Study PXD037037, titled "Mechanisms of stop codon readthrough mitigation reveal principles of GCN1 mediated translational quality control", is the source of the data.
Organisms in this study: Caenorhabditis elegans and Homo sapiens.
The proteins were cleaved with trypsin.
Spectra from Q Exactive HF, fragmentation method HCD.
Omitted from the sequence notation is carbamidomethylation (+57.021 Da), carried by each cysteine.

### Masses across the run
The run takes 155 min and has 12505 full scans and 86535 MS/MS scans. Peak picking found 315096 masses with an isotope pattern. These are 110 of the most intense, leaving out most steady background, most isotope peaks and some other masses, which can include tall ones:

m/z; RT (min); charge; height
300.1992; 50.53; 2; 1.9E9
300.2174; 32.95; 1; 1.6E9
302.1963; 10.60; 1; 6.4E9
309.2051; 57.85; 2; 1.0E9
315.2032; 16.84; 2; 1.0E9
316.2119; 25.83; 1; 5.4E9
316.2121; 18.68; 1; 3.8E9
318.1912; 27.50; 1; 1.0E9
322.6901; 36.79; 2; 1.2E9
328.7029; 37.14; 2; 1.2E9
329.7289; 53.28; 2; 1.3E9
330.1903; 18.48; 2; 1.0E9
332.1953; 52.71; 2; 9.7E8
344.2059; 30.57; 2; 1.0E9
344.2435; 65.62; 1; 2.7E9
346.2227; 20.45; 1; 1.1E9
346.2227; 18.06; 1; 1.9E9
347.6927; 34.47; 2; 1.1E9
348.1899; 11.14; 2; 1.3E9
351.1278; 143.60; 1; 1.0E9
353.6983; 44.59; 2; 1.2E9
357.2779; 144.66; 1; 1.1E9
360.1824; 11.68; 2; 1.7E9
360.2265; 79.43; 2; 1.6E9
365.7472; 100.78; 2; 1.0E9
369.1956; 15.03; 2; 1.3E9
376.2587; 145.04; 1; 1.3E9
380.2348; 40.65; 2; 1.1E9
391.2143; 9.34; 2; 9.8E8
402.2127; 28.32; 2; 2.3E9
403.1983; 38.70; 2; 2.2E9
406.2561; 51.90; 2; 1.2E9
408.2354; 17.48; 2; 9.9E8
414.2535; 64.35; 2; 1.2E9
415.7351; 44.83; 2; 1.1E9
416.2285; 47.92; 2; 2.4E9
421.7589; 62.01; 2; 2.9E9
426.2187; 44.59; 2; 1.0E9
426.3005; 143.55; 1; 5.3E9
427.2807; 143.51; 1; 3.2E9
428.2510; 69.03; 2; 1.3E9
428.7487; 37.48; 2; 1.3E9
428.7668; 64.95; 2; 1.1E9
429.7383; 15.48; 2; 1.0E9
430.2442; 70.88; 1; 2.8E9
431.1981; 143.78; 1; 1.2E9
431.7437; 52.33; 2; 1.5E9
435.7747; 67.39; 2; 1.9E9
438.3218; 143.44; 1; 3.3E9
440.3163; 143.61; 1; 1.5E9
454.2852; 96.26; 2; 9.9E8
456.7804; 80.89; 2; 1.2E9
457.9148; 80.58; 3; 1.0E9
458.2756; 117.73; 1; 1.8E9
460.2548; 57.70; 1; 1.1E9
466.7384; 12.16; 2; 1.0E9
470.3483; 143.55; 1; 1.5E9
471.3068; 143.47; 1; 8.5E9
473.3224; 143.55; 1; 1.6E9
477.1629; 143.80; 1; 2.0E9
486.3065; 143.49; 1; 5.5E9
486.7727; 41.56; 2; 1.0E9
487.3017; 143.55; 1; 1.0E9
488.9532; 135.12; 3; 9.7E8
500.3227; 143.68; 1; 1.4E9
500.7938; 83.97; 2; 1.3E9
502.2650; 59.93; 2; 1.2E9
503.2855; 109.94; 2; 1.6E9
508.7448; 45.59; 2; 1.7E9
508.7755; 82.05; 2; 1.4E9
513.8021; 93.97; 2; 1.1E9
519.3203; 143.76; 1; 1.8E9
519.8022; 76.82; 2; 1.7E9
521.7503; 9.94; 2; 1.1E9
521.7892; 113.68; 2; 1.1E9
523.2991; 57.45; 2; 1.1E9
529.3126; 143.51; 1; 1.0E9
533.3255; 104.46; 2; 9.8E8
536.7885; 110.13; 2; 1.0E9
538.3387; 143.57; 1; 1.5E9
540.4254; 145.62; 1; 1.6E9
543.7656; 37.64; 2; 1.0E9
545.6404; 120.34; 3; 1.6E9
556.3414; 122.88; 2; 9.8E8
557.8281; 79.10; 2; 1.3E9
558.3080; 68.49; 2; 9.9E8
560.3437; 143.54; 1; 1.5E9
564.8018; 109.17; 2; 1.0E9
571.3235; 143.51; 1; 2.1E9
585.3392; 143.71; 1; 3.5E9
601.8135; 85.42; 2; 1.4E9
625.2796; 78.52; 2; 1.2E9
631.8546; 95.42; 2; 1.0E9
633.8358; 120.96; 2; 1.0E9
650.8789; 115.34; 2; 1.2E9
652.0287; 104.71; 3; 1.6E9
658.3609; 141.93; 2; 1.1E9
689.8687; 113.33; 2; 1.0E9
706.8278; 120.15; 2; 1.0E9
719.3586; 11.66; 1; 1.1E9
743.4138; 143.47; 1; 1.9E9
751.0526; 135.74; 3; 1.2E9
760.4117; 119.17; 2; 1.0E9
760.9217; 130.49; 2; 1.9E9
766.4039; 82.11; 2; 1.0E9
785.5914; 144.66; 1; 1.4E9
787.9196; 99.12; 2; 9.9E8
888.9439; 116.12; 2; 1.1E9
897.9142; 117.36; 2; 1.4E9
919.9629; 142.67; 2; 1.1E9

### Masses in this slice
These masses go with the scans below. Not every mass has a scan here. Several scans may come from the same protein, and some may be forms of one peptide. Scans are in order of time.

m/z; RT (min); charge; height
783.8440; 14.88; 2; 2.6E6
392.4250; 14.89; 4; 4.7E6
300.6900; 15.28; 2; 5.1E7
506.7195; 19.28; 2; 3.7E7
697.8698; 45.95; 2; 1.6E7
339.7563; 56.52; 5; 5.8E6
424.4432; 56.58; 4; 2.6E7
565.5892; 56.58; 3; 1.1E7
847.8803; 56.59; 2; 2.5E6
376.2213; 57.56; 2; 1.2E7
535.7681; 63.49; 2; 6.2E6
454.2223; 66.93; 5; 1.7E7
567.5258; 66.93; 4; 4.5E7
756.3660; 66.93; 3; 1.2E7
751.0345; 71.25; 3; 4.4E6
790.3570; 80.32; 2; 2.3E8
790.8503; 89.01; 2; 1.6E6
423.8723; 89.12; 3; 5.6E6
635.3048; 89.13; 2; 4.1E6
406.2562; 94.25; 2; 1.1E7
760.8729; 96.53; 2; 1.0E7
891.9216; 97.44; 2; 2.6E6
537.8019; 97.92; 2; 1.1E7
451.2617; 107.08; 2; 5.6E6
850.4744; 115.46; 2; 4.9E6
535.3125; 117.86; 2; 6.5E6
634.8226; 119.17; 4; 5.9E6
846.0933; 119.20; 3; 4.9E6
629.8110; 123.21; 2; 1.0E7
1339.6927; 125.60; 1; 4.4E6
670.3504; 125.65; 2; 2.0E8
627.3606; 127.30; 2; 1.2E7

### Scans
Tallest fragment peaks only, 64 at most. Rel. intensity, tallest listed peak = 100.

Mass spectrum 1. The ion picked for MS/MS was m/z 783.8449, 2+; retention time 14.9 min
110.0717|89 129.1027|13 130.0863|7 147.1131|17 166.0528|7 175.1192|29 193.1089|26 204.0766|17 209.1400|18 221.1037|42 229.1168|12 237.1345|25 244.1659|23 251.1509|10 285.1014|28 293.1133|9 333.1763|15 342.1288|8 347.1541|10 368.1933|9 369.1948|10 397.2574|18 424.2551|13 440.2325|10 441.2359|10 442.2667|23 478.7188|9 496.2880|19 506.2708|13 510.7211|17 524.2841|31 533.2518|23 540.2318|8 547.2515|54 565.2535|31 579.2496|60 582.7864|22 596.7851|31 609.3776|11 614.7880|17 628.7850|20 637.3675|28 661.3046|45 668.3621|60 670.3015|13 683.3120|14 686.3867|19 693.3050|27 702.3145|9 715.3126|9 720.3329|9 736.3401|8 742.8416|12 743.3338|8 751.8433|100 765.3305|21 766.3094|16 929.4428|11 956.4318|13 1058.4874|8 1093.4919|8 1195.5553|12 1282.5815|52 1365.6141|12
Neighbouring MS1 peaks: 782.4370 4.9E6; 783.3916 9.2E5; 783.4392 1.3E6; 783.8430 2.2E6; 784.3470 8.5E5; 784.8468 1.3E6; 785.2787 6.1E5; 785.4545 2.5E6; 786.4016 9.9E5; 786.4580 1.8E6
Rank 1: HM(ox)SHERPEHVEY
Probability correct: 99%
From: Cytochrome c oxidase subunit 6A, mitochondrial (cox-6A, Q20779)
Interpreted peaks:
- imm H, 110.0717
- b2-CH4SO, 221.1037
- b2, 285.1014
- y2-H2O, 293.1133
- b8++, 510.7211
- y4, 547.2515
- b9++, 579.2496
- b10++, 628.7850
- y11-CH4SO++, 683.3120
- b11++, 693.3050
- y11++, 715.3126
- prec-CH4SO++, 751.8433
- y7, 929.4428
- b8-CH4SO, 956.4318
- y8, 1058.4874
- b9-CH4SO, 1093.4919
- y9, 1195.5553
- y10, 1282.5815
- y11-CH4SO, 1365.6141

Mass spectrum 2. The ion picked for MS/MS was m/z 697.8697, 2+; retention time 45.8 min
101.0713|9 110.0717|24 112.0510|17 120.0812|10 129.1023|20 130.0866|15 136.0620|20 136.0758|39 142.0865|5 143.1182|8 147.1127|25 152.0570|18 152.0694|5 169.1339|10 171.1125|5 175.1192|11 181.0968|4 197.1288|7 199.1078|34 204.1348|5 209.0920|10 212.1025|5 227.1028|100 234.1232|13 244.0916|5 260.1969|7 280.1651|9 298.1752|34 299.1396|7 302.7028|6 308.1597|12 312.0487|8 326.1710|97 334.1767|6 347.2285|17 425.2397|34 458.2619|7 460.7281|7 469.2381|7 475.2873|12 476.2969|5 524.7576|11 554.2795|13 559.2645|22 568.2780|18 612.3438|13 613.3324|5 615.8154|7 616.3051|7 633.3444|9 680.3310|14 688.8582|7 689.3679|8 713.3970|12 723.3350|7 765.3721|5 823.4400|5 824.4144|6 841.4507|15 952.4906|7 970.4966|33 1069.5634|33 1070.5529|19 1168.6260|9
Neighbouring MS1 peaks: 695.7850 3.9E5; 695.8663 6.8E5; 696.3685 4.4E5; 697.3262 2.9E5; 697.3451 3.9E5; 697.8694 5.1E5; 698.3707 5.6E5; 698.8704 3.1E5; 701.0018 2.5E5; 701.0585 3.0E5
Rank 1: DLPVEKYFVER
Probability correct: 35%
From: BCL-6 corepressor (BCOR, Q6W2J9, Homo sapiens), if the peptide is right
Interpreted peaks:
- imm F, 120.0812
- imm Y, 136.0758
- y1, 175.1192
- a3, 298.1752
- b3-H2O, 308.1597
- b3, 326.1710
- b4, 425.2397
- b5, 554.2795
- int EKYF, 568.2780
- prec-H2O++, 688.8582
- y6-H2O, 823.4400
- y6-NH3, 824.4144
- y6, 841.4507
- y7-H2O, 952.4906
- y7, 970.4966
- y8, 1069.5634

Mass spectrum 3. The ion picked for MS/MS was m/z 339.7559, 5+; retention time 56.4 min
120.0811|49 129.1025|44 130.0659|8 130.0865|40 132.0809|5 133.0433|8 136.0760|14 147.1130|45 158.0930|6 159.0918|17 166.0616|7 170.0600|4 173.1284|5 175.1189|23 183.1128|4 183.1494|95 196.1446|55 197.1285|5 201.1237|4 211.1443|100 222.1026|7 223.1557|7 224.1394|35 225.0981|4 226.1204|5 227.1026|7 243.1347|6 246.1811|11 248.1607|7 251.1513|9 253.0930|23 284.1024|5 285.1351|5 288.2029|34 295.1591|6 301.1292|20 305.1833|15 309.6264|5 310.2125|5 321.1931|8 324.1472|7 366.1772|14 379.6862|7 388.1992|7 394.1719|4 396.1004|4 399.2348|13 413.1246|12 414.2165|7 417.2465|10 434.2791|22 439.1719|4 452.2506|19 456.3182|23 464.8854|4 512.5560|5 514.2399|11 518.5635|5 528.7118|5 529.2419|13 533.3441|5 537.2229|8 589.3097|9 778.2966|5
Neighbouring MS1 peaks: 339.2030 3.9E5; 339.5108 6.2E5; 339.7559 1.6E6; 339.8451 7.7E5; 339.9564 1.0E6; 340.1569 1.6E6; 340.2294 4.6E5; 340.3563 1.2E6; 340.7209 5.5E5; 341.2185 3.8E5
Rank 1: AACDHIHDWHFGTK
Probability correct: 99%
From: Malate dehydrogenase, cytoplasmic (mdh-1, Q9UAV5)
Interpreted peaks:
- imm F, 120.0811
- y1-H2O, 129.1025
- y1-NH3, 130.0865
- imm C(cam), 133.0433
- y1, 147.1130
- imm W, 159.0918
- y2, 248.1607
- y5++, 295.1591
- y3, 305.1833
- int DHI, 366.1772
- y6-NH3++, 379.6862
- y6++, 388.1992
- b7-H2O++, 394.1719
- int CDH, 413.1246
- int HDW, 439.1719
- y4, 452.2506
- y11+++, 464.8854
- y8++, 514.2399
- y5, 589.3097

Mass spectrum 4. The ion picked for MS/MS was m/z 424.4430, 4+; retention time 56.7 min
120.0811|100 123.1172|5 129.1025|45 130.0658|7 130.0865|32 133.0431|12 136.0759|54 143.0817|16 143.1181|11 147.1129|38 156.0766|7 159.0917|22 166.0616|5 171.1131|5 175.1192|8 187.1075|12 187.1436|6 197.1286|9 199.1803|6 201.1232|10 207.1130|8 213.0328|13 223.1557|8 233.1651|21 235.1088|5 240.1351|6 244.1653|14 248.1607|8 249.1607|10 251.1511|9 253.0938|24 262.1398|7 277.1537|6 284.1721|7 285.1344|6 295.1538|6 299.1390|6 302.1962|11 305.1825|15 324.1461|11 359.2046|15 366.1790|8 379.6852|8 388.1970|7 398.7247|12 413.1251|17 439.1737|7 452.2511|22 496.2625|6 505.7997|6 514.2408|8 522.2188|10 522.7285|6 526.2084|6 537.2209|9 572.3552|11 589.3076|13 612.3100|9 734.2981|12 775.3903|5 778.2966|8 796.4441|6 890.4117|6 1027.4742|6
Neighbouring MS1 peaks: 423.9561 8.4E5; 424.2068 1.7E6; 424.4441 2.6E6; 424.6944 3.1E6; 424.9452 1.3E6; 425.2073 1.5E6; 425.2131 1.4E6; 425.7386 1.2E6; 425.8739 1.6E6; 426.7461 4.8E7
Same neutral mass as scan 3, at another charge and at about the same time. Shared peaks include scan 3's y1, y2, y3, y4, y5, y6++ and y8++.
Rank 1: AACDHIHDWHFGTK
Probability correct: 99%
From: Malate dehydrogenase, cytoplasmic (mdh-1, Q9UAV5)
Interpreted peaks:
- imm F, 120.0811
- y1-H2O, 129.1025
- y1-NH3, 130.0865
- imm C(cam), 133.0431
- b2, 143.0817
- y1, 147.1129
- imm W, 159.0917
- y2, 248.1607
- y3, 305.1825
- int DHI, 366.1790
- y6-NH3++, 379.6852
- y6++, 388.1970
- int CDH, 413.1251
- int HDW, 439.1737
- y4, 452.2511
- y8++, 514.2408
- int CDHI, 526.2084
- y5, 589.3076
- y6, 775.3903
- y7, 890.4117
- y8, 1027.4742

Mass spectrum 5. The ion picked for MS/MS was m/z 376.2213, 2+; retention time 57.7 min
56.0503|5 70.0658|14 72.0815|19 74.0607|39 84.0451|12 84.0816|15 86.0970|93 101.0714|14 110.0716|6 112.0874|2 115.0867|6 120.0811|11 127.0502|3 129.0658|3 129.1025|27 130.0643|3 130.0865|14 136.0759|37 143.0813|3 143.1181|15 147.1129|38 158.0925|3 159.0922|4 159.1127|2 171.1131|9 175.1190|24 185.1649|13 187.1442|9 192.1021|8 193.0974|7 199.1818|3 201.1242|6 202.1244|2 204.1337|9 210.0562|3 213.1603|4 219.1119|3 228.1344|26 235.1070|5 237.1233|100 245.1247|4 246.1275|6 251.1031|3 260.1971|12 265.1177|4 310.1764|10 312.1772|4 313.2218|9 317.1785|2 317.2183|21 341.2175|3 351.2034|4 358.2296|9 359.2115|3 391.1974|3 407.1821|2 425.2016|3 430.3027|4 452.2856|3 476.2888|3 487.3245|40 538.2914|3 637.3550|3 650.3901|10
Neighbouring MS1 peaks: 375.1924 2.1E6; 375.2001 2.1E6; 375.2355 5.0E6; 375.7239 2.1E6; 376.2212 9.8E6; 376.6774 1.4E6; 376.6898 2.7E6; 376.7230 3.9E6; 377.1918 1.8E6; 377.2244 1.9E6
Rank 1: TYGLVAK
Probability correct: 85%
From: von Willebrand factor A domain-containing protein 3B (VWA3B, Q502W6, Homo sapiens)
Interpreted peaks:
- imm V, 72.0815
- a1, 74.0607
- imm K-NH3, 84.0816
- imm L/I, 86.0970
- y1-H2O, 129.1025
- y1-NH3, 130.0865
- imm Y, 136.0759
- int GL-CO, 143.1181
- y1, 147.1129
- int GL, 171.1131
- int LV-CO, 185.1649
- y2-NH3, 201.1242
- int LV, 213.1603
- a2, 237.1233
- b2, 265.1177
- y3, 317.2183
- int GLVA, 341.2175
- y4, 430.3027
- y5, 487.3245
- y6, 650.3901

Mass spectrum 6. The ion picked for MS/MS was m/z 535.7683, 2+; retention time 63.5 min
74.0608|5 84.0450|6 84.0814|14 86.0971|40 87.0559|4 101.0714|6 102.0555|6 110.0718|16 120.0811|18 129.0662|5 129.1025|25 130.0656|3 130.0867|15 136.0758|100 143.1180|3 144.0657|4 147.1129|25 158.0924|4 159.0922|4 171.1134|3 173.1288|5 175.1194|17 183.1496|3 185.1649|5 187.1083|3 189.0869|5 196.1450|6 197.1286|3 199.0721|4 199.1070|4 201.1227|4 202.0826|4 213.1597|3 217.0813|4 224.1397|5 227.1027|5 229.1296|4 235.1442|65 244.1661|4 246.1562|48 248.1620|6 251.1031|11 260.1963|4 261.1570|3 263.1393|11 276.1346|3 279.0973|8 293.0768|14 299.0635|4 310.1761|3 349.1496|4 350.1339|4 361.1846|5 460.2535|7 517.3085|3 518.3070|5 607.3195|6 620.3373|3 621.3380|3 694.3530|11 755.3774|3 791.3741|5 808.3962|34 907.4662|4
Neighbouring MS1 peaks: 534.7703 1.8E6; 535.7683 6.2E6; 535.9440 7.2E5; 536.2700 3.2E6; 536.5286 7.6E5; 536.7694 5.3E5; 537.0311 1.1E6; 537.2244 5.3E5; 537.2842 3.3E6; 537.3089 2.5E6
Rank 1: YVNSFVDAR
Probability correct: 99%
From: Putative acid phosphatase 1 (acp-1, Q23534)
Interpreted peaks:
- imm N, 87.0559
- imm F, 120.0811
- imm Y, 136.0758
- y1-NH3, 158.0924
- y1, 175.1194
- int NS, 202.0826
- y2-NH3, 229.1296
- a2, 235.1442
- y2, 246.1562
- b2, 263.1393
- int NSF, 349.1496
- y3, 361.1846
- y4, 460.2535
- y5, 607.3195
- y6, 694.3530
- y7-NH3, 791.3741
- y7, 808.3962
- y8, 907.4662

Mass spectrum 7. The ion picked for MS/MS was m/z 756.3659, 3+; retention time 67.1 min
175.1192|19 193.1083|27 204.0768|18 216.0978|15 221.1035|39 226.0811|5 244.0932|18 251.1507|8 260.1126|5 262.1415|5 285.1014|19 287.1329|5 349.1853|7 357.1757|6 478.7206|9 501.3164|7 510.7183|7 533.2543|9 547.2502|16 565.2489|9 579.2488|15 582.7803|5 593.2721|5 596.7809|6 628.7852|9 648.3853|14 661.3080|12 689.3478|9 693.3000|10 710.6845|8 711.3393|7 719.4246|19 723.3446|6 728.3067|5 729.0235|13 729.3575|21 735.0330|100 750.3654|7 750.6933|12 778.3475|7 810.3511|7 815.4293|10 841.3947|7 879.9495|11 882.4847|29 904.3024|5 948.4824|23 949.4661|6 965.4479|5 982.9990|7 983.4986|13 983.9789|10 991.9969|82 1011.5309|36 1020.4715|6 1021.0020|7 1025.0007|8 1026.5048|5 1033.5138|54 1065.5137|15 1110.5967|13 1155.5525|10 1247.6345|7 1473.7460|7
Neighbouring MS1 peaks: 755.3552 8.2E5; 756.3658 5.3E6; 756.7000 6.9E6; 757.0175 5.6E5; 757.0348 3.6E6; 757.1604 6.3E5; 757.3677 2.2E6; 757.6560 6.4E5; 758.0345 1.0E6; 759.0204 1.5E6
Relative to scan 1, this peptide measures about 700.40 Da heavier. The peaks in common include that scan's b2, b8++, b9++, b10++ and b11++. Moved by the same mass, divided by the ion's charge: scan 1's y11++ to 1065.5137 (y17++ here).
Rank 1: HM(ox)SHERPEHVEYAFLNVR
Probability correct: 99%
From: Cytochrome c oxidase subunit 6A, mitochondrial (cox-6A, Q20779)
Interpreted peaks:
- y1, 175.1192
- b2-CH4SO, 221.1035
- b2, 285.1014
- y4, 501.3164
- b8++, 510.7183
- b9++, 579.2488
- b10++, 628.7852
- y5, 648.3853
- b11++, 693.3000
- y6, 719.4246
- prec-CH4SO+++, 735.0330
- prec-H2O+++, 750.3654
- prec-NH3+++, 750.6933
- b13++, 810.3511
- y13++, 815.4293
- y14++, 879.9495
- y7, 882.4847
- y15++, 948.4824
- y16-H2O++, 982.9990
- y16-H2O++ isotope, 983.4986
- y16++, 991.9969
- y8, 1011.5309
- y17-CH4SO++, 1033.5138
- y17++, 1065.5137
- y9, 1110.5967
- y12, 1473.7460

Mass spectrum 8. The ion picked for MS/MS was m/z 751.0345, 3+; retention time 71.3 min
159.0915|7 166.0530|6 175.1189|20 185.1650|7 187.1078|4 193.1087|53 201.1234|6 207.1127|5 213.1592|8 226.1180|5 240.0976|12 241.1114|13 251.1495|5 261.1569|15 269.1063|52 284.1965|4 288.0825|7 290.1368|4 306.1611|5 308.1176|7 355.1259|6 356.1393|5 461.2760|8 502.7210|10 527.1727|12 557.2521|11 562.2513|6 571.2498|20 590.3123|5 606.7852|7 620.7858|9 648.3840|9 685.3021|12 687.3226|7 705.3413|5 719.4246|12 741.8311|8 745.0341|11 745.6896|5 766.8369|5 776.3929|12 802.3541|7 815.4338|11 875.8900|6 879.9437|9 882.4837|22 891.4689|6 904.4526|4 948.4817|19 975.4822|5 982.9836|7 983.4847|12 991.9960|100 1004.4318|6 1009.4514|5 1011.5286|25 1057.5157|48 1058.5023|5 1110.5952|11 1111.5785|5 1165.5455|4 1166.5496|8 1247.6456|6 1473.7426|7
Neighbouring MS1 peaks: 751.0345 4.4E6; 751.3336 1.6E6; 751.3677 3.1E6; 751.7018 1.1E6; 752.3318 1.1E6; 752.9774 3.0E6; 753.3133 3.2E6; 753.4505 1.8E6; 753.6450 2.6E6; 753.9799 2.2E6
Relative to scan 7, the neutral mass is about 15.99 Da lighter. Recurring here: that scan's y7, y8, y9, y12, y13++, y14++, y15++ and y16++. Shifted by that mass, divided by the ion's charge: that scan's b2 to 269.1063, b8++ to 502.7210, b9++ to 571.2498, b10++ to 620.7858, b11++ to 685.3021.
Rank 1: HMSHERPEHVEYAFLNVR
Probability correct: 99%
From: Cytochrome c oxidase subunit 6A, mitochondrial (cox-6A, Q20779)
Interpreted peaks:
- y1, 175.1189
- a2, 241.1114
- b2, 269.1063
- b3, 356.1393
- b8++, 502.7210
- b9-H2O++, 562.2513
- b9++, 571.2498
- b10++, 620.7858
- y5, 648.3840
- b11++, 685.3021
- y17+++, 705.3413
- y6, 719.4246
- prec-H2O+++, 745.0341
- b12++, 766.8369
- b13++, 802.3541
- y13++, 815.4338
- b14++, 875.8900
- y14++, 879.9437
- y7, 882.4837
- y15++, 948.4817
- y16-H2O++, 982.9836
- y16-NH3++, 983.4847
- y16++, 991.9960
- b8, 1004.4318
- y8, 1011.5286
- y17++, 1057.5157
- y9, 1110.5952
- y10, 1247.6456
- y12, 1473.7426

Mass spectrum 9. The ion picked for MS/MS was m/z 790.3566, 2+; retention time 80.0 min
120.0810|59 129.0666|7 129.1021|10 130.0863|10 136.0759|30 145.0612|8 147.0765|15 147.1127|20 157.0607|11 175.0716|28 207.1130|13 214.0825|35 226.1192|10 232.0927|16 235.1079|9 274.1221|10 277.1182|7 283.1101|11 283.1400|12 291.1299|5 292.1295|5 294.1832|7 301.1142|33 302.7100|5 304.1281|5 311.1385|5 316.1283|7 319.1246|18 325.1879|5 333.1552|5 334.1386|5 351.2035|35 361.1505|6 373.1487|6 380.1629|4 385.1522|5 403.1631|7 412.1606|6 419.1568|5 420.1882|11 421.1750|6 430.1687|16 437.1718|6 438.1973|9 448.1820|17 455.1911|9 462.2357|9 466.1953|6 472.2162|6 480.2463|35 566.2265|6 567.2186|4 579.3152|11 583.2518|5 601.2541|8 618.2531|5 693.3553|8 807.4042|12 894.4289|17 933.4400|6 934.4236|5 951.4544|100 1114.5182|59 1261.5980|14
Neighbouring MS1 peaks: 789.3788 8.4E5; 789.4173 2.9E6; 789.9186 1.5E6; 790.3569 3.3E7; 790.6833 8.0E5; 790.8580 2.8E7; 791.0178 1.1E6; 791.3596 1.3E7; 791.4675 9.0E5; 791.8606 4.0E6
Rank 1: SSGSFYGSNNVEGFK
Probability correct: 99%
From: Cytochrome c oxidase subunit 6A, mitochondrial (cox-6A, Q20779)
Interpreted peaks:
- imm F, 120.0810
- y1-H2O, 129.1021
- y1-NH3, 130.0863
- imm Y, 136.0759
- int SG, 145.0612
- a2, 147.0765
- y1, 147.1127
- b2-H2O, 157.0607
- b2, 175.0716
- int SF-CO, 207.1130
- b3-H2O, 214.0825
- b3, 232.0927
- int SF, 235.1079
- a4, 291.1299
- int GSF, 292.1295
- y2, 294.1832
- b4-H2O, 301.1142
- int FY, 311.1385
- int SNN, 316.1283
- b4, 319.1246
- int EGF, 334.1386
- y3, 351.2035
- int GSNN, 373.1487
- a5, 438.1973
- b5-H2O, 448.1820
- int GSFY, 455.1911
- y4-H2O, 462.2357
- b5, 466.1953
- y4, 480.2463
- y5, 579.3152
- y6, 693.3553
- y7, 807.4042
- y8, 894.4289
- y9-H2O, 933.4400
- y9-NH3, 934.4236
- y9, 951.4544
- y10, 1114.5182
- y11, 1261.5980

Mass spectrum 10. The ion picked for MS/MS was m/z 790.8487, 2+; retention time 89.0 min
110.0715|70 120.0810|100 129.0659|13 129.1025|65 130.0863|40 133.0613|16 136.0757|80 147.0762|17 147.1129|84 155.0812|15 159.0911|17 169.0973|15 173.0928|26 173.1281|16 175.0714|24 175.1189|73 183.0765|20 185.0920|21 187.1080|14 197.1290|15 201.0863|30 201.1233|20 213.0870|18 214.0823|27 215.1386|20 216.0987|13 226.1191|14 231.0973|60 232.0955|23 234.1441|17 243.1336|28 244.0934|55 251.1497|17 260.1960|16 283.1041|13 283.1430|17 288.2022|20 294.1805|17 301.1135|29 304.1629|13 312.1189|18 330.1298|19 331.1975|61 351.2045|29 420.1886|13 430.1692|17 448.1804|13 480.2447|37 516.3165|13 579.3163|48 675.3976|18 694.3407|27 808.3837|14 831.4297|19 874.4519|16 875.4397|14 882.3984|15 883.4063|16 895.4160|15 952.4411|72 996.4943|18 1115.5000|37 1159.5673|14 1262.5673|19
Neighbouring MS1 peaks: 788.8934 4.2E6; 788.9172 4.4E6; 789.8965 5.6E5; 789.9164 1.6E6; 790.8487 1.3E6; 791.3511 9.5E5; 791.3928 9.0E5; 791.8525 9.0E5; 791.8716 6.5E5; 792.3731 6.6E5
Compared with scan 9, this peptide measures about 0.98 Da heavier. The peaks in common include scan 9's b2, b3, y1, y2, y3, y4 and y5. Moved by the same mass: that scan's y6 to 694.3407, y7 to 808.3837, y8 to 895.4160, y9 to 952.4411, y10 to 1115.5000.
Rank 1: SSGSFYGSNN(deam)VEGFK
Probability correct: 95%
From: Cytochrome c oxidase subunit 6A, mitochondrial (cox-6A, Q20779)
Interpreted peaks:
- imm F, 120.0810
- y1-H2O, 129.1025
- y1-NH3, 130.0863
- imm Y, 136.0757
- a2, 147.0762
- y1, 147.1129
- b2, 175.0714
- b3-H2O, 214.0823
- b3, 232.0955
- y2, 294.1805
- b4-H2O, 301.1135
- y3, 351.2045
- b5-H2O, 448.1804
- y4, 480.2447
- y5, 579.3163
- y6, 694.3407
- y7, 808.3837
- y8, 895.4160
- y9, 952.4411
- y10, 1115.5000
- y11, 1262.5673

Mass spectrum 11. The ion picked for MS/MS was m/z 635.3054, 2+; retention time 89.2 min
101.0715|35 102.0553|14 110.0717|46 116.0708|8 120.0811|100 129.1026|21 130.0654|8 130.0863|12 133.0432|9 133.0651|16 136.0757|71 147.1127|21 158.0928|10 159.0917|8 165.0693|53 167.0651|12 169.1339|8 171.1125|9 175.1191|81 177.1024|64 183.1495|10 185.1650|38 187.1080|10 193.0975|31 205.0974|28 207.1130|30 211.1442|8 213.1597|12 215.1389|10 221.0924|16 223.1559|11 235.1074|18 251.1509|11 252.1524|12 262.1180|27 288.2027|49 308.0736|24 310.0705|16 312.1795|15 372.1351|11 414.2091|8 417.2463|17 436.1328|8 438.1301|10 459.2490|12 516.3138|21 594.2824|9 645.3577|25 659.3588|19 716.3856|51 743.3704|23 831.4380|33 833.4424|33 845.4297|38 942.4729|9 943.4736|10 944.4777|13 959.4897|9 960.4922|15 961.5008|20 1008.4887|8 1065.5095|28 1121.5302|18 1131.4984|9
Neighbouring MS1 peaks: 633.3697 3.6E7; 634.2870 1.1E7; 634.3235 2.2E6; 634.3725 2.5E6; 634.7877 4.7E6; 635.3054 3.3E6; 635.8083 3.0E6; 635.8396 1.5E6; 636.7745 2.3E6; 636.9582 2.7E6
Rank 1: GFGYEGSIFHR
Probability correct: 99%
From: Peptidyl-prolyl cis-trans isomerase E (cyn-13, Q9U2S6)
Interpreted peaks:
- imm E, 102.0553
- imm H, 110.0717
- imm F, 120.0811
- imm Y, 136.0757
- y1-NH3, 158.0928
- y1, 175.1191
- a2, 177.1024
- int GY-CO, 193.0975
- b2, 205.0974
- int GY, 221.0924
- b3, 262.1180
- y2, 312.1795
- y7-H2O++, 414.2091
- y3, 459.2490
- y5, 659.3588
- y6, 716.3856
- y7, 845.4297
- y8, 1008.4887
- y9, 1065.5095
Another precursor seems to contribute: M(ox)CQWEVEIR [z=2] - y2 288.2027, b2 308.0736, y3 417.2463, b3 436.1328, y4 516.3138, y5 645.3577, y6 831.4380, y7 959.4897

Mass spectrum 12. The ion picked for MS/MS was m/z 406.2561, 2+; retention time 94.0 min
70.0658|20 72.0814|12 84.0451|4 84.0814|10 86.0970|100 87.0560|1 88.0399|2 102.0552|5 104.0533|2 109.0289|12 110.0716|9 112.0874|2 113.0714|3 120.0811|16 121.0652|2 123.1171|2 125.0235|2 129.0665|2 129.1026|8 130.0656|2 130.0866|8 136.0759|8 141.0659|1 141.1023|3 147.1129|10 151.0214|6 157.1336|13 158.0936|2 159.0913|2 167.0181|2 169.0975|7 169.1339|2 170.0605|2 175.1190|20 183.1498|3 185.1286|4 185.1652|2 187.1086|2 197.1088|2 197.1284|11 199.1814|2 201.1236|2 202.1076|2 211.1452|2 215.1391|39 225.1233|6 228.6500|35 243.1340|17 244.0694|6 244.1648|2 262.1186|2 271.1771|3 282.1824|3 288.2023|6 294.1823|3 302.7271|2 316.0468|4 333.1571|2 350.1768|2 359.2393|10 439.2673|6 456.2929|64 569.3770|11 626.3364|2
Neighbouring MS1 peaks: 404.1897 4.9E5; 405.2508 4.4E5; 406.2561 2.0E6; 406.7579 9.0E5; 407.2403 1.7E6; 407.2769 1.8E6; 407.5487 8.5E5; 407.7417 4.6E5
Rank 1: ELLPALR
Probability correct: 95%
From: DeHydrogenases, Short chain (CELE_F32A5.8, Q95QH4)
Interpreted peaks:
- imm P, 70.0658
- imm E-H2O, 84.0451
- imm L/I, 86.0970
- a1, 102.0552
- imm R-NH3, 112.0874
- int PA-CO, 141.1023
- int AL-CO, 157.1336
- y1-NH3, 158.0936
- int PA, 169.0975
- y1, 175.1190
- int LP-CO, 183.1498
- int AL, 185.1286
- int LP, 211.1452
- a2, 215.1391
- b2-H2O, 225.1233
- y4++, 228.6500
- b2, 243.1340
- y2-NH3, 271.1771
- int LPA, 282.1824
- y2, 288.2023
- y3, 359.2393
- y4-NH3, 439.2673
- y4, 456.2929
- y5, 569.3770

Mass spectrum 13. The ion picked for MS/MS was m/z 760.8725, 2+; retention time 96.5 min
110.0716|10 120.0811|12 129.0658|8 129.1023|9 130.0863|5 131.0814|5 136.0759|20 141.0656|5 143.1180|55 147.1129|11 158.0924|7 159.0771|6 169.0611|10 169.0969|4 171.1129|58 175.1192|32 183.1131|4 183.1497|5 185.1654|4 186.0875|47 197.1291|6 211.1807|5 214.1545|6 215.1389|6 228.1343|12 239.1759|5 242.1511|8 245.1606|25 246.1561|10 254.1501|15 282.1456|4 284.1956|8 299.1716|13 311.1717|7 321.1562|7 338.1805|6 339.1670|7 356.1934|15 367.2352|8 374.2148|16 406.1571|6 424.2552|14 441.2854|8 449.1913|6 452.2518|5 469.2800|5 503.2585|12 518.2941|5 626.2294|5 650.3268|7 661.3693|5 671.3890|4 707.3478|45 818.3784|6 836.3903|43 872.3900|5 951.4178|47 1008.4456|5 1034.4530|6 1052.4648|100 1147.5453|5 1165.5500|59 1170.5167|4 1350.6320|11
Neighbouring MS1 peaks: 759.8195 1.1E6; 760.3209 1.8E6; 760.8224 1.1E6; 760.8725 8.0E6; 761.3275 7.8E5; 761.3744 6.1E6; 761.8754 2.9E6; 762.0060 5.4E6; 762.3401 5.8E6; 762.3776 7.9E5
Rank 1: GLGQLTDEGFEQAR
Probability correct: 99%
From: Putative acid phosphatase 1 (acp-1, Q23534)
Interpreted peaks:
- imm F, 120.0811
- a2, 143.1180
- y1-NH3, 158.0924
- b2, 171.1129
- y1, 175.1192
- int GQ, 186.0875
- int LT-H2O, 197.1291
- int QL-CO, 214.1545
- int LT, 215.1389
- b3, 228.1343
- int QL, 242.1511
- y2, 246.1561
- int LGQ, 299.1716
- b4-H2O, 338.1805
- b4-NH3, 339.1670
- b4, 356.1934
- y3, 374.2148
- a5, 441.2854
- b5-NH3, 452.2518
- b5, 469.2800
- y4, 503.2585
- y5, 650.3268
- y6, 707.3478
- y7-H2O, 818.3784
- y7, 836.3903
- y8, 951.4178
- y9-H2O, 1034.4530
- y9, 1052.4648
- y10, 1165.5500
- y12, 1350.6320

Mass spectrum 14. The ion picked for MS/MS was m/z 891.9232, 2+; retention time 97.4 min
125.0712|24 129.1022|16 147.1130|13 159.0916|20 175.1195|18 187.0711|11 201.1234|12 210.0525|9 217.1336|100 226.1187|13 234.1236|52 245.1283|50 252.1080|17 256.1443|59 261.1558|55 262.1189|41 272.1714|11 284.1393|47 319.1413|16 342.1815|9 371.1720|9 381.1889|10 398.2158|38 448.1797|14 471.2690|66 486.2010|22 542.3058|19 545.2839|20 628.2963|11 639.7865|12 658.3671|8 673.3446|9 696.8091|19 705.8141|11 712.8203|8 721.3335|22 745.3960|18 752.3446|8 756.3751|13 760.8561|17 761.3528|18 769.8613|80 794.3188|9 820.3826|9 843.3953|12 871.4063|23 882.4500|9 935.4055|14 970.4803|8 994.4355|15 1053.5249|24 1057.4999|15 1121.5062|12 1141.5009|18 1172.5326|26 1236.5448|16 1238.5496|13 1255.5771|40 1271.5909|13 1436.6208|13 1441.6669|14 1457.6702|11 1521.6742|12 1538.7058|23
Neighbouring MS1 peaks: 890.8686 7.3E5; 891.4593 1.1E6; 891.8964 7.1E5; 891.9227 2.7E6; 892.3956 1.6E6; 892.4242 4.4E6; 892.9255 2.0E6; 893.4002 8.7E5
Rank 1: PFPWSDGNHSLFHNK
Probability correct: 99%
From: Cytochrome c oxidase subunit 6A, mitochondrial (cox-6A, Q20779)
Interpreted peaks:
- y1-H2O, 129.1022
- y1, 147.1130
- imm W, 159.0916
- int SL, 201.1234
- a2, 217.1336
- b2, 245.1283
- int NH, 252.1080
- int PW-CO, 256.1443
- y2, 261.1558
- int PW, 284.1393
- b3, 342.1815
- int PWS, 371.1720
- y3-NH3, 381.1889
- y3, 398.2158
- int PWSD, 486.2010
- y4, 545.2839
- y11++, 628.2963
- y5, 658.3671
- y12-NH3++, 712.8203
- y12++, 721.3335
- y6, 745.3960
- y13-H2O++, 760.8561
- y13-NH3++, 761.3528
- y13++, 769.8613
- y14++, 843.3953
- y7, 882.4500
- y9, 1053.5249
- b11, 1238.5496
- y11, 1255.5771
- y12, 1441.6669
- y13-NH3, 1521.6742
- y13, 1538.7058

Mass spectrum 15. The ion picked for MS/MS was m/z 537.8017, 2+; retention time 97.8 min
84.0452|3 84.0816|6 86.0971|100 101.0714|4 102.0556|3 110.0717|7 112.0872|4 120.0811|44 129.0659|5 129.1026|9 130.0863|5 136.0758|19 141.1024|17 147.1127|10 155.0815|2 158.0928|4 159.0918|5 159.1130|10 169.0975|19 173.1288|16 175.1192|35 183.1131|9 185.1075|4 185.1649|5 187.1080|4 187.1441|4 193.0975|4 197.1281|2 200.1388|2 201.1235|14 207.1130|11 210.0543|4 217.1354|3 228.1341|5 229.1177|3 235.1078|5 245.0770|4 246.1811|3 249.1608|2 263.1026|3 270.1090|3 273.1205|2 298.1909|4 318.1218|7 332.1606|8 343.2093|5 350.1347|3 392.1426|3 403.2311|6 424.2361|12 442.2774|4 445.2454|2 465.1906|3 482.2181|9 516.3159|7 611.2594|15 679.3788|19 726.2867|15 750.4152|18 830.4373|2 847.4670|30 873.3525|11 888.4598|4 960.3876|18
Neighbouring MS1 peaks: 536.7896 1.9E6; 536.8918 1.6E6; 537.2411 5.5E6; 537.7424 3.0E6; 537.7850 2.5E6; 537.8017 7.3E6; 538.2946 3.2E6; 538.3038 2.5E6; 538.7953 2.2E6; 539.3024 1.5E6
Rank 1: GAVPAYLLDR
Probability correct: 99%
From: Ribosome biogenesis protein NSA2 homolog (CELE_W09C5.1, G5EFH0)
Interpreted peaks:
- imm L/I, 86.0971
- a2, 101.0714
- imm R-NH3, 112.0872
- b2, 129.0659
- imm Y, 136.0758
- int PA-CO, 141.1024
- y1-NH3, 158.0928
- int PA, 169.0975
- y1, 175.1192
- int VP, 197.1281
- a3, 200.1388
- int LD-CO, 201.1235
- int AY-CO, 207.1130
- b3, 228.1341
- int LD, 229.1177
- int AY, 235.1078
- y2-NH3, 273.1205
- int PAY, 332.1606
- y3, 403.2311
- y7++, 424.2361
- int PAYL, 445.2454
- y4, 516.3159
- y5, 679.3788
- y6, 750.4152
- y7-NH3, 830.4373
- y7, 847.4670

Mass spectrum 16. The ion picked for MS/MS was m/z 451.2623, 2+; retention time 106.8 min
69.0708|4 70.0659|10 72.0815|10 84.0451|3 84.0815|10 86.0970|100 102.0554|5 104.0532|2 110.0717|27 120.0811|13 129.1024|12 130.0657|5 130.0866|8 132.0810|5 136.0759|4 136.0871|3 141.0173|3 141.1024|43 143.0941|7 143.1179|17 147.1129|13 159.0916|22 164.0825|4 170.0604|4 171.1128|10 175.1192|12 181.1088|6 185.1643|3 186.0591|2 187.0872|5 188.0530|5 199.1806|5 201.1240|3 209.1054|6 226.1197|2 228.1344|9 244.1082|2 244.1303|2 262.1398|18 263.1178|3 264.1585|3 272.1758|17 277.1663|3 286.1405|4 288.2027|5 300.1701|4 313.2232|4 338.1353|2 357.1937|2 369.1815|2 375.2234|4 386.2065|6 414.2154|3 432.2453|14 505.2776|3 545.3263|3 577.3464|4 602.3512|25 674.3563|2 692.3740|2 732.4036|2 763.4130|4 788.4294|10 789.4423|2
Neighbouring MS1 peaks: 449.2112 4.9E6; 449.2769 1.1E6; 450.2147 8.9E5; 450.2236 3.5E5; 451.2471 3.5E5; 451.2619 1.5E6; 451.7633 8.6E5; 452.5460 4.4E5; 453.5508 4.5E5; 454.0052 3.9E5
Rank 1: IWGIGLDK
Probability correct: 99%
From: Protein irg-1 (irg-1, O16327)
Interpreted peaks:
- imm K-NH3, 84.0815
- imm L/I, 86.0970
- y1-H2O, 129.1024
- y1-NH3, 130.0866
- int GI-CO, 143.1179
- y1, 147.1129
- imm W, 159.0916
- int GI, 171.1128
- int GIG, 228.1344
- int WG, 244.1082
- y2-H2O, 244.1303
- y2, 262.1398
- a2, 272.1758
- int GLD, 286.1405
- b2, 300.1701
- b3, 357.1937
- y3, 375.2234
- y7-NH3++, 386.2065
- int WGIG, 414.2154
- y4, 432.2453
- y5, 545.3263
- y6, 602.3512
- y7, 788.4294

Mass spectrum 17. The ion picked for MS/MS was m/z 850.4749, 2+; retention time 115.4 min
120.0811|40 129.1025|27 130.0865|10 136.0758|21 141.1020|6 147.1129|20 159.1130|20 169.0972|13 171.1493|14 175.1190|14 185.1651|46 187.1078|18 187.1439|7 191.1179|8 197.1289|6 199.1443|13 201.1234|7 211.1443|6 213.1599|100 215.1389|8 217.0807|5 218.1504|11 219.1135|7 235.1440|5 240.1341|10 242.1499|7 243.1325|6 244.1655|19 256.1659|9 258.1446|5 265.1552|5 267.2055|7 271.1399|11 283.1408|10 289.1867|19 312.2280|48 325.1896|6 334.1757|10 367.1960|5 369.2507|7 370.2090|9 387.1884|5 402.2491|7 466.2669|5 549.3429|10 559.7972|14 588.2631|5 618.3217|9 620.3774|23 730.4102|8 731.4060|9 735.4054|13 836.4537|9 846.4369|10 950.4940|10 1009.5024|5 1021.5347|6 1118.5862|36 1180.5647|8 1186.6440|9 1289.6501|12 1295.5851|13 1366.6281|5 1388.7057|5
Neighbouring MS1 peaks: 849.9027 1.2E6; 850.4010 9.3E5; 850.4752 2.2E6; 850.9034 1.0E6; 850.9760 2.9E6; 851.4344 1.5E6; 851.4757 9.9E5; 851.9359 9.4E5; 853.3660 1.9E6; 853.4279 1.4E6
Rank 1: VIVVGNPANTN(deam)AFIAAK
Probability correct: 99%
From: Malate dehydrogenase, cytoplasmic (mdh-1, Q9UAV5)
Interpreted peaks:
- imm F, 120.0811
- y1-H2O, 129.1025
- y1-NH3, 130.0865
- int PA-CO, 141.1020
- y1, 147.1129
- int PA, 169.0972
- int VV-CO, 171.1493
- a2, 185.1651
- int AF-CO, 191.1179
- int VV, 199.1443
- y2-NH3, 201.1234
- b2, 213.1599
- int TN(deam), 217.0807
- y2, 218.1504
- int AF, 219.1135
- int VVG, 256.1659
- int VGN, 271.1399
- int NPA, 283.1408
- y3, 289.1867
- b3, 312.2280
- int IVVG, 369.2507
- int VVGN, 370.2090
- y5, 549.3429
- y11++, 559.7972
- y6, 620.3774
- y7, 735.4054
- y8, 836.4537
- y9, 950.4940
- y10, 1021.5347
- y11, 1118.5862
- y13, 1289.6501
- y14, 1388.7057

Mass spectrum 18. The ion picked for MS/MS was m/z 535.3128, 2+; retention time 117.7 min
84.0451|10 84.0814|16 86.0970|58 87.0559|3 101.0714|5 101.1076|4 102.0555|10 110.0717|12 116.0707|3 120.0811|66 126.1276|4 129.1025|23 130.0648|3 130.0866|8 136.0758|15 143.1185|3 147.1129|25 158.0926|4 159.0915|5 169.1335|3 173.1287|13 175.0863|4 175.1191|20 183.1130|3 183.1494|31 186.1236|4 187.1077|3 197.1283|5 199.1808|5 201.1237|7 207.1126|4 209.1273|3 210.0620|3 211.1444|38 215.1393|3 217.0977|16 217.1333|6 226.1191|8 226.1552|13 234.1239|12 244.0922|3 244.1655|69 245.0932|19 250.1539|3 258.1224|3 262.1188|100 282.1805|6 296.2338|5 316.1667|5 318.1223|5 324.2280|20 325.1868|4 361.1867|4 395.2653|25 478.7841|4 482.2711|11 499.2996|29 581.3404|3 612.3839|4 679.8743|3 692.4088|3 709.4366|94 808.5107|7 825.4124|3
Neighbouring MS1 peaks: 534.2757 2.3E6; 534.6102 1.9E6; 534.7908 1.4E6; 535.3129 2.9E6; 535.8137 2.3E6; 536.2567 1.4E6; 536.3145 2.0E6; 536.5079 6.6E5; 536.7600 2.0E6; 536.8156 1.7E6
Rank 1: FNVPIPQVR
Probability correct: 99%
From: Ribosome biogenesis protein NSA2 homolog (CELE_W09C5.1, G5EFH0)
Interpreted peaks:
- imm Q-NH3, 84.0451
- imm L/I, 86.0970
- imm N, 87.0559
- imm Q, 101.0714
- imm F, 120.0811
- y1-NH3, 158.0926
- int VP-CO, 169.1335
- y1, 175.1191
- int PI-CO, 183.1494
- int VP, 197.1283
- int PI, 211.1444
- int PQ, 226.1191
- a2, 234.1239
- b2-NH3, 245.0932
- y4++, 250.1539
- b2, 262.1188
- int PQV, 325.1868
- b3, 361.1867
- y4-NH3, 482.2711
- y4, 499.2996
- y5, 612.3839
- y6-NH3, 692.4088
- y6, 709.4366
- y7, 808.5107

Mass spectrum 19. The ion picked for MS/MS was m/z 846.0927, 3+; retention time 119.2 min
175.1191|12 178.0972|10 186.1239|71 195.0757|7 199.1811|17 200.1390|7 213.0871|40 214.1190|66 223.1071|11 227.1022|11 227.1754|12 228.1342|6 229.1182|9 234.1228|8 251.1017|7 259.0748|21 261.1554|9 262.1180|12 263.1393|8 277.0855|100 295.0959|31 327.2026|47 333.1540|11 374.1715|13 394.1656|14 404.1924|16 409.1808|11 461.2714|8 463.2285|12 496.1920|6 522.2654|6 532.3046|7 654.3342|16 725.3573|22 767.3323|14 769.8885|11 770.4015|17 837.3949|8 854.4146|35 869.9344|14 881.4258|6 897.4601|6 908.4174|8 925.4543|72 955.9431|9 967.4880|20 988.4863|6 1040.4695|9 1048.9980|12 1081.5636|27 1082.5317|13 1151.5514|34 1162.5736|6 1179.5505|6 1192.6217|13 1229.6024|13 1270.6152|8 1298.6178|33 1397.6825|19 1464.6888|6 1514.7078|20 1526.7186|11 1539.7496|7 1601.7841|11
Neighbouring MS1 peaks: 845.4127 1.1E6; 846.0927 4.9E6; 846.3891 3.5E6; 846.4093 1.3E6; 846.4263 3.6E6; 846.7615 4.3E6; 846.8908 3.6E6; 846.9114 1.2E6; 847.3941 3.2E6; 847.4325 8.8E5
Rank 1: NVIIWGN(deam)HSGTQFPDVTHATVNK
Probability correct: 95%
From: Malate dehydrogenase, cytoplasmic (mdh-1, Q9UAV5)
Interpreted peaks:
- a2, 186.1239
- b2, 214.1190
- y2, 261.1554
- b3, 327.2026
- y4, 461.2714
- int WGN(deam)H, 496.1920
- y5, 532.3046
- y7, 770.4015
- y16++, 869.9344
- b17-H2O++, 925.4543
- y18++, 955.9431
- y9-NH3, 967.4880
- y19-NH3++, 1040.4695
- y19++, 1048.9980
- y10, 1081.5636
- b11-H2O, 1162.5736
- y15, 1601.7841

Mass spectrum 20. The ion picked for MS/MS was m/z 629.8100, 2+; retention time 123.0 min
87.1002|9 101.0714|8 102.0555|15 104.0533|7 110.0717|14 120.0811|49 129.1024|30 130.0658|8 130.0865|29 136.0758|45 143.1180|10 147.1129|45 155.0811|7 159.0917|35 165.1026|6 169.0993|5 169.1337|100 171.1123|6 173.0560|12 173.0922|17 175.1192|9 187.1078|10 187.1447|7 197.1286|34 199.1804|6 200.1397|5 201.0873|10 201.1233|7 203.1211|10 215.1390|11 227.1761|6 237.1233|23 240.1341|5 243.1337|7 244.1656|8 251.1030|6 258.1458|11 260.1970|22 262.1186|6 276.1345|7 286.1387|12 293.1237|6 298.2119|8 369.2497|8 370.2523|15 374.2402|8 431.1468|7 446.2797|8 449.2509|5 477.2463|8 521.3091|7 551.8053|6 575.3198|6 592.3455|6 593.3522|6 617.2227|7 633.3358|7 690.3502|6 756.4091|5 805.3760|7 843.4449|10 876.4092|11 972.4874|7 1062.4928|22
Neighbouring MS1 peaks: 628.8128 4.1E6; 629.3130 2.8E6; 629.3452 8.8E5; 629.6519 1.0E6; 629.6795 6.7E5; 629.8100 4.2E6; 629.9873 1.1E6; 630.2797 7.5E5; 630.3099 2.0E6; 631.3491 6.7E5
Rank 1: PVWADDEWLK
Probability correct: 99%
From: Peptidyl-prolyl cis-trans isomerase E (cyn-13, Q9U2S6)
Interpreted peaks:
- imm E, 102.0555
- y1-H2O, 129.1024
- y1-NH3, 130.0865
- y1, 147.1129
- imm W, 159.0917
- a2, 169.1337
- b2, 197.1286
- y2, 260.1970
- y3, 446.2797
- y4, 575.3198
- y5, 690.3502
- y6, 805.3760
- y7, 876.4092
- y8, 1062.4928

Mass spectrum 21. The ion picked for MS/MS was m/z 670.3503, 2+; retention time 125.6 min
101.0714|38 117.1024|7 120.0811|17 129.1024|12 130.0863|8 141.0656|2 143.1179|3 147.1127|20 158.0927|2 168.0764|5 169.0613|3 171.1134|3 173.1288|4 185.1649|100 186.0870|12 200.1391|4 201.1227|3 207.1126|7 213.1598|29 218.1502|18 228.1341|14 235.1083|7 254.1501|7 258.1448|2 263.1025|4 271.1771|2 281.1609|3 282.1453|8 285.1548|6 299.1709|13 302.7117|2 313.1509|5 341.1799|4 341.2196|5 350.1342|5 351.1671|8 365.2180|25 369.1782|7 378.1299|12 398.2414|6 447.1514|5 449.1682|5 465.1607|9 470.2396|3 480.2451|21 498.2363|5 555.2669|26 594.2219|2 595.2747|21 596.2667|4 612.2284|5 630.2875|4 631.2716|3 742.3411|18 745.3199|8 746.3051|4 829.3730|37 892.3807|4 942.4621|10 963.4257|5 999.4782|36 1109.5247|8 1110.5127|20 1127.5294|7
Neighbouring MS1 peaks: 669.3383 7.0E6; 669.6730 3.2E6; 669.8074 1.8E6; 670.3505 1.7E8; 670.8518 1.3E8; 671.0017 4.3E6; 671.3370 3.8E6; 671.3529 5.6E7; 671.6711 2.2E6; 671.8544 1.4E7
Rank 1: IVQGLSFDDFAK
Probability correct: 99%
From: Malate dehydrogenase, cytoplasmic (mdh-1, Q9UAV5)
Interpreted peaks:
- imm Q, 101.0714
- imm F, 120.0811
- y1-H2O, 129.1024
- y1-NH3, 130.0863
- int GL-CO, 143.1179
- y1, 147.1127
- int QG-CO, 158.0927
- int GL, 171.1134
- a2, 185.1649
- int QG, 186.0870
- y2-H2O, 200.1391
- y2-NH3, 201.1227
- int SF-CO, 207.1126
- b2, 213.1598
- y2, 218.1502
- int VQ, 228.1341
- int SF, 235.1083
- int GLS, 258.1448
- int FD, 263.1025
- int VQG, 285.1548
- int QGL, 299.1709
- b3, 341.2196
- int SFD, 350.1342
- y3, 365.2180
- int FDD, 378.1299
- b4, 398.2414
- int DDFA, 449.1682
- int SFDD, 465.1607
- y4, 480.2451
- y10-H2O++, 555.2669
- y5, 595.2747
- y6, 742.3411
- y7, 829.3730
- y8, 942.4621
- y9, 999.4782
- y10-H2O, 1109.5247
- y10-NH3, 1110.5127
- y10, 1127.5294

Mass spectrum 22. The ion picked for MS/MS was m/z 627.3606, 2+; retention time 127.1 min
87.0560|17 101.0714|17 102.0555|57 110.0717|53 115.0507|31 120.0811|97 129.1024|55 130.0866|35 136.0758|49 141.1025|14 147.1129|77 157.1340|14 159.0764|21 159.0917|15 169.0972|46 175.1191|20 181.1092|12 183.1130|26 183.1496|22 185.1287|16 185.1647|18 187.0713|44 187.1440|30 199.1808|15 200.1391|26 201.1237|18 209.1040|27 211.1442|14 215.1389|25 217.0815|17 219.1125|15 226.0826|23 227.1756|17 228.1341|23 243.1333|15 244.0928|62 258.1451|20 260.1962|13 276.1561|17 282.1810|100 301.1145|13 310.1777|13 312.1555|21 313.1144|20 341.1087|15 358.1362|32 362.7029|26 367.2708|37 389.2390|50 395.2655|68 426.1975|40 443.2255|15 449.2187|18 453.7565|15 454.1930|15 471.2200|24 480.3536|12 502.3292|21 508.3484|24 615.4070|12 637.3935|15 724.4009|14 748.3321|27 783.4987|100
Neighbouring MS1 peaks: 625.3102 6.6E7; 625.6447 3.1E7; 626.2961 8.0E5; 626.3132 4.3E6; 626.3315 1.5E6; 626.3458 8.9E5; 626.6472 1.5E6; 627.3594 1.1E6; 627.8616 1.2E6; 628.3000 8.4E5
Rank 1: GGENLPALILEK
Probability correct: 99%
From: Putative acid phosphatase 1 (acp-1, Q23534)
Interpreted peaks:
- a2, 87.0560
- imm E, 102.0555
- b2, 115.0507
- y1-H2O, 129.1024
- y1-NH3, 130.0866
- y1, 147.1129
- b3-H2O, 226.0826
- b3, 244.0928
- y2-H2O, 258.1451
- y2, 276.1561
- int LPA, 282.1810
- int GEN, 301.1145
- b4-NH3, 341.1087
- b4, 358.1362
- y3, 389.2390
- int LPAL, 395.2655
- a5, 443.2255
- b5-NH3, 454.1930
- b5, 471.2200
- y4, 502.3292
- int PALIL, 508.3484
- y5, 615.4070
- int PALILE, 637.3935
- y7, 783.4987

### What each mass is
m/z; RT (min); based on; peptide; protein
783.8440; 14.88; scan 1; HM(ox)SHERPEHVEY; cox-6A
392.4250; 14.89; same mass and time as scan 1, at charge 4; HM(ox)SHERPEHVEY; cox-6A
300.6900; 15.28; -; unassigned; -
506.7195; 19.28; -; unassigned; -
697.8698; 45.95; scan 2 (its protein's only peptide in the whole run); DLPVEKYFVER (only a guess); BCOR, if the peptide is right (rests on one peptide)
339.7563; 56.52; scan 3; AACDHIHDWHFGTK; mdh-1
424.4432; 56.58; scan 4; AACDHIHDWHFGTK; mdh-1
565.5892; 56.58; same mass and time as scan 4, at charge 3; AACDHIHDWHFGTK; mdh-1
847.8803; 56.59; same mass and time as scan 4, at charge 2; AACDHIHDWHFGTK; mdh-1
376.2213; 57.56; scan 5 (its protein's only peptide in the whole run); TYGLVAK; VWA3B (rests on one peptide)
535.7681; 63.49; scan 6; YVNSFVDAR; acp-1
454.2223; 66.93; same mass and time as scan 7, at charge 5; HM(ox)SHERPEHVEYAFLNVR; cox-6A
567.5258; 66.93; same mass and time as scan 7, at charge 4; HM(ox)SHERPEHVEYAFLNVR; cox-6A
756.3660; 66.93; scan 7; HM(ox)SHERPEHVEYAFLNVR; cox-6A
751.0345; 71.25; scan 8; HMSHERPEHVEYAFLNVR; cox-6A
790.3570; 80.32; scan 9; SSGSFYGSNNVEGFK; cox-6A
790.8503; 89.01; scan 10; SSGSFYGSNN(deam)VEGFK; cox-6A
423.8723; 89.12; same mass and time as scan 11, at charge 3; GFGYEGSIFHR; cyn-13
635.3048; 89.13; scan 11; GFGYEGSIFHR; cyn-13
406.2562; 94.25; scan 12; ELLPALR; DeHydrogenases, Short chain (Q95QH4)
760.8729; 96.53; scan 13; GLGQLTDEGFEQAR; acp-1
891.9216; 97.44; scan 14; PFPWSDGNHSLFHNK; cox-6A
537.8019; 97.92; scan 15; GAVPAYLLDR; Ribosome biogenesis protein NSA2 homolog (G5EFH0)
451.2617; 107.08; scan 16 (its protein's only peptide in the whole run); IWGIGLDK; irg-1 (rests on one peptide)
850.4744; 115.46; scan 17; VIVVGNPANTN(deam)AFIAAK; mdh-1
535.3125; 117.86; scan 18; FNVPIPQVR; Ribosome biogenesis protein NSA2 homolog (G5EFH0)
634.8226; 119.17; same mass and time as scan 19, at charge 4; NVIIWGN(deam)HSGTQFPDVTHATVNK; mdh-1
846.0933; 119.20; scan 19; NVIIWGN(deam)HSGTQFPDVTHATVNK; mdh-1
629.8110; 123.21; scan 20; PVWADDEWLK; cyn-13
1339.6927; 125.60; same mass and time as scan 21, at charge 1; IVQGLSFDDFAK; mdh-1
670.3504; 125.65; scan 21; IVQGLSFDDFAK; mdh-1
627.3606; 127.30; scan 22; GGENLPALILEK; acp-1

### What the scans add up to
- Scans 1, 7, 8, 9, 10 and 14: 4 peptides of Cytochrome c oxidase subunit 6A, mitochondrial (cox-6A, Q20779). These scans cover residues 20-34, 77-94 and 97-111 of its 128 residues.
- Scans 3, 4, 17, 19 and 21: 4 peptides of Malate dehydrogenase, cytoplasmic (mdh-1, Q9UAV5). These scans cover residues 126-142, 181-203, 250-263 and 299-310 of its 336 residues.
- Scans 6, 13 and 22: 3 peptides of Putative acid phosphatase 1 (acp-1, Q23534). These scans cover residues 50-63, 73-81 and 180-191 of its 426 residues.
- Scans 11 and 20: 2 peptides of Peptidyl-prolyl cis-trans isomerase E (cyn-13, Q9U2S6). These scans cover residues 99-108 and 180-190 of its 331 residues.
- Scans 15 and 18: 2 peptides of Ribosome biogenesis protein NSA2 homolog (CELE_W09C5.1, G5EFH0). These scans cover residues 83-92 and 116-124 of its 259 residues.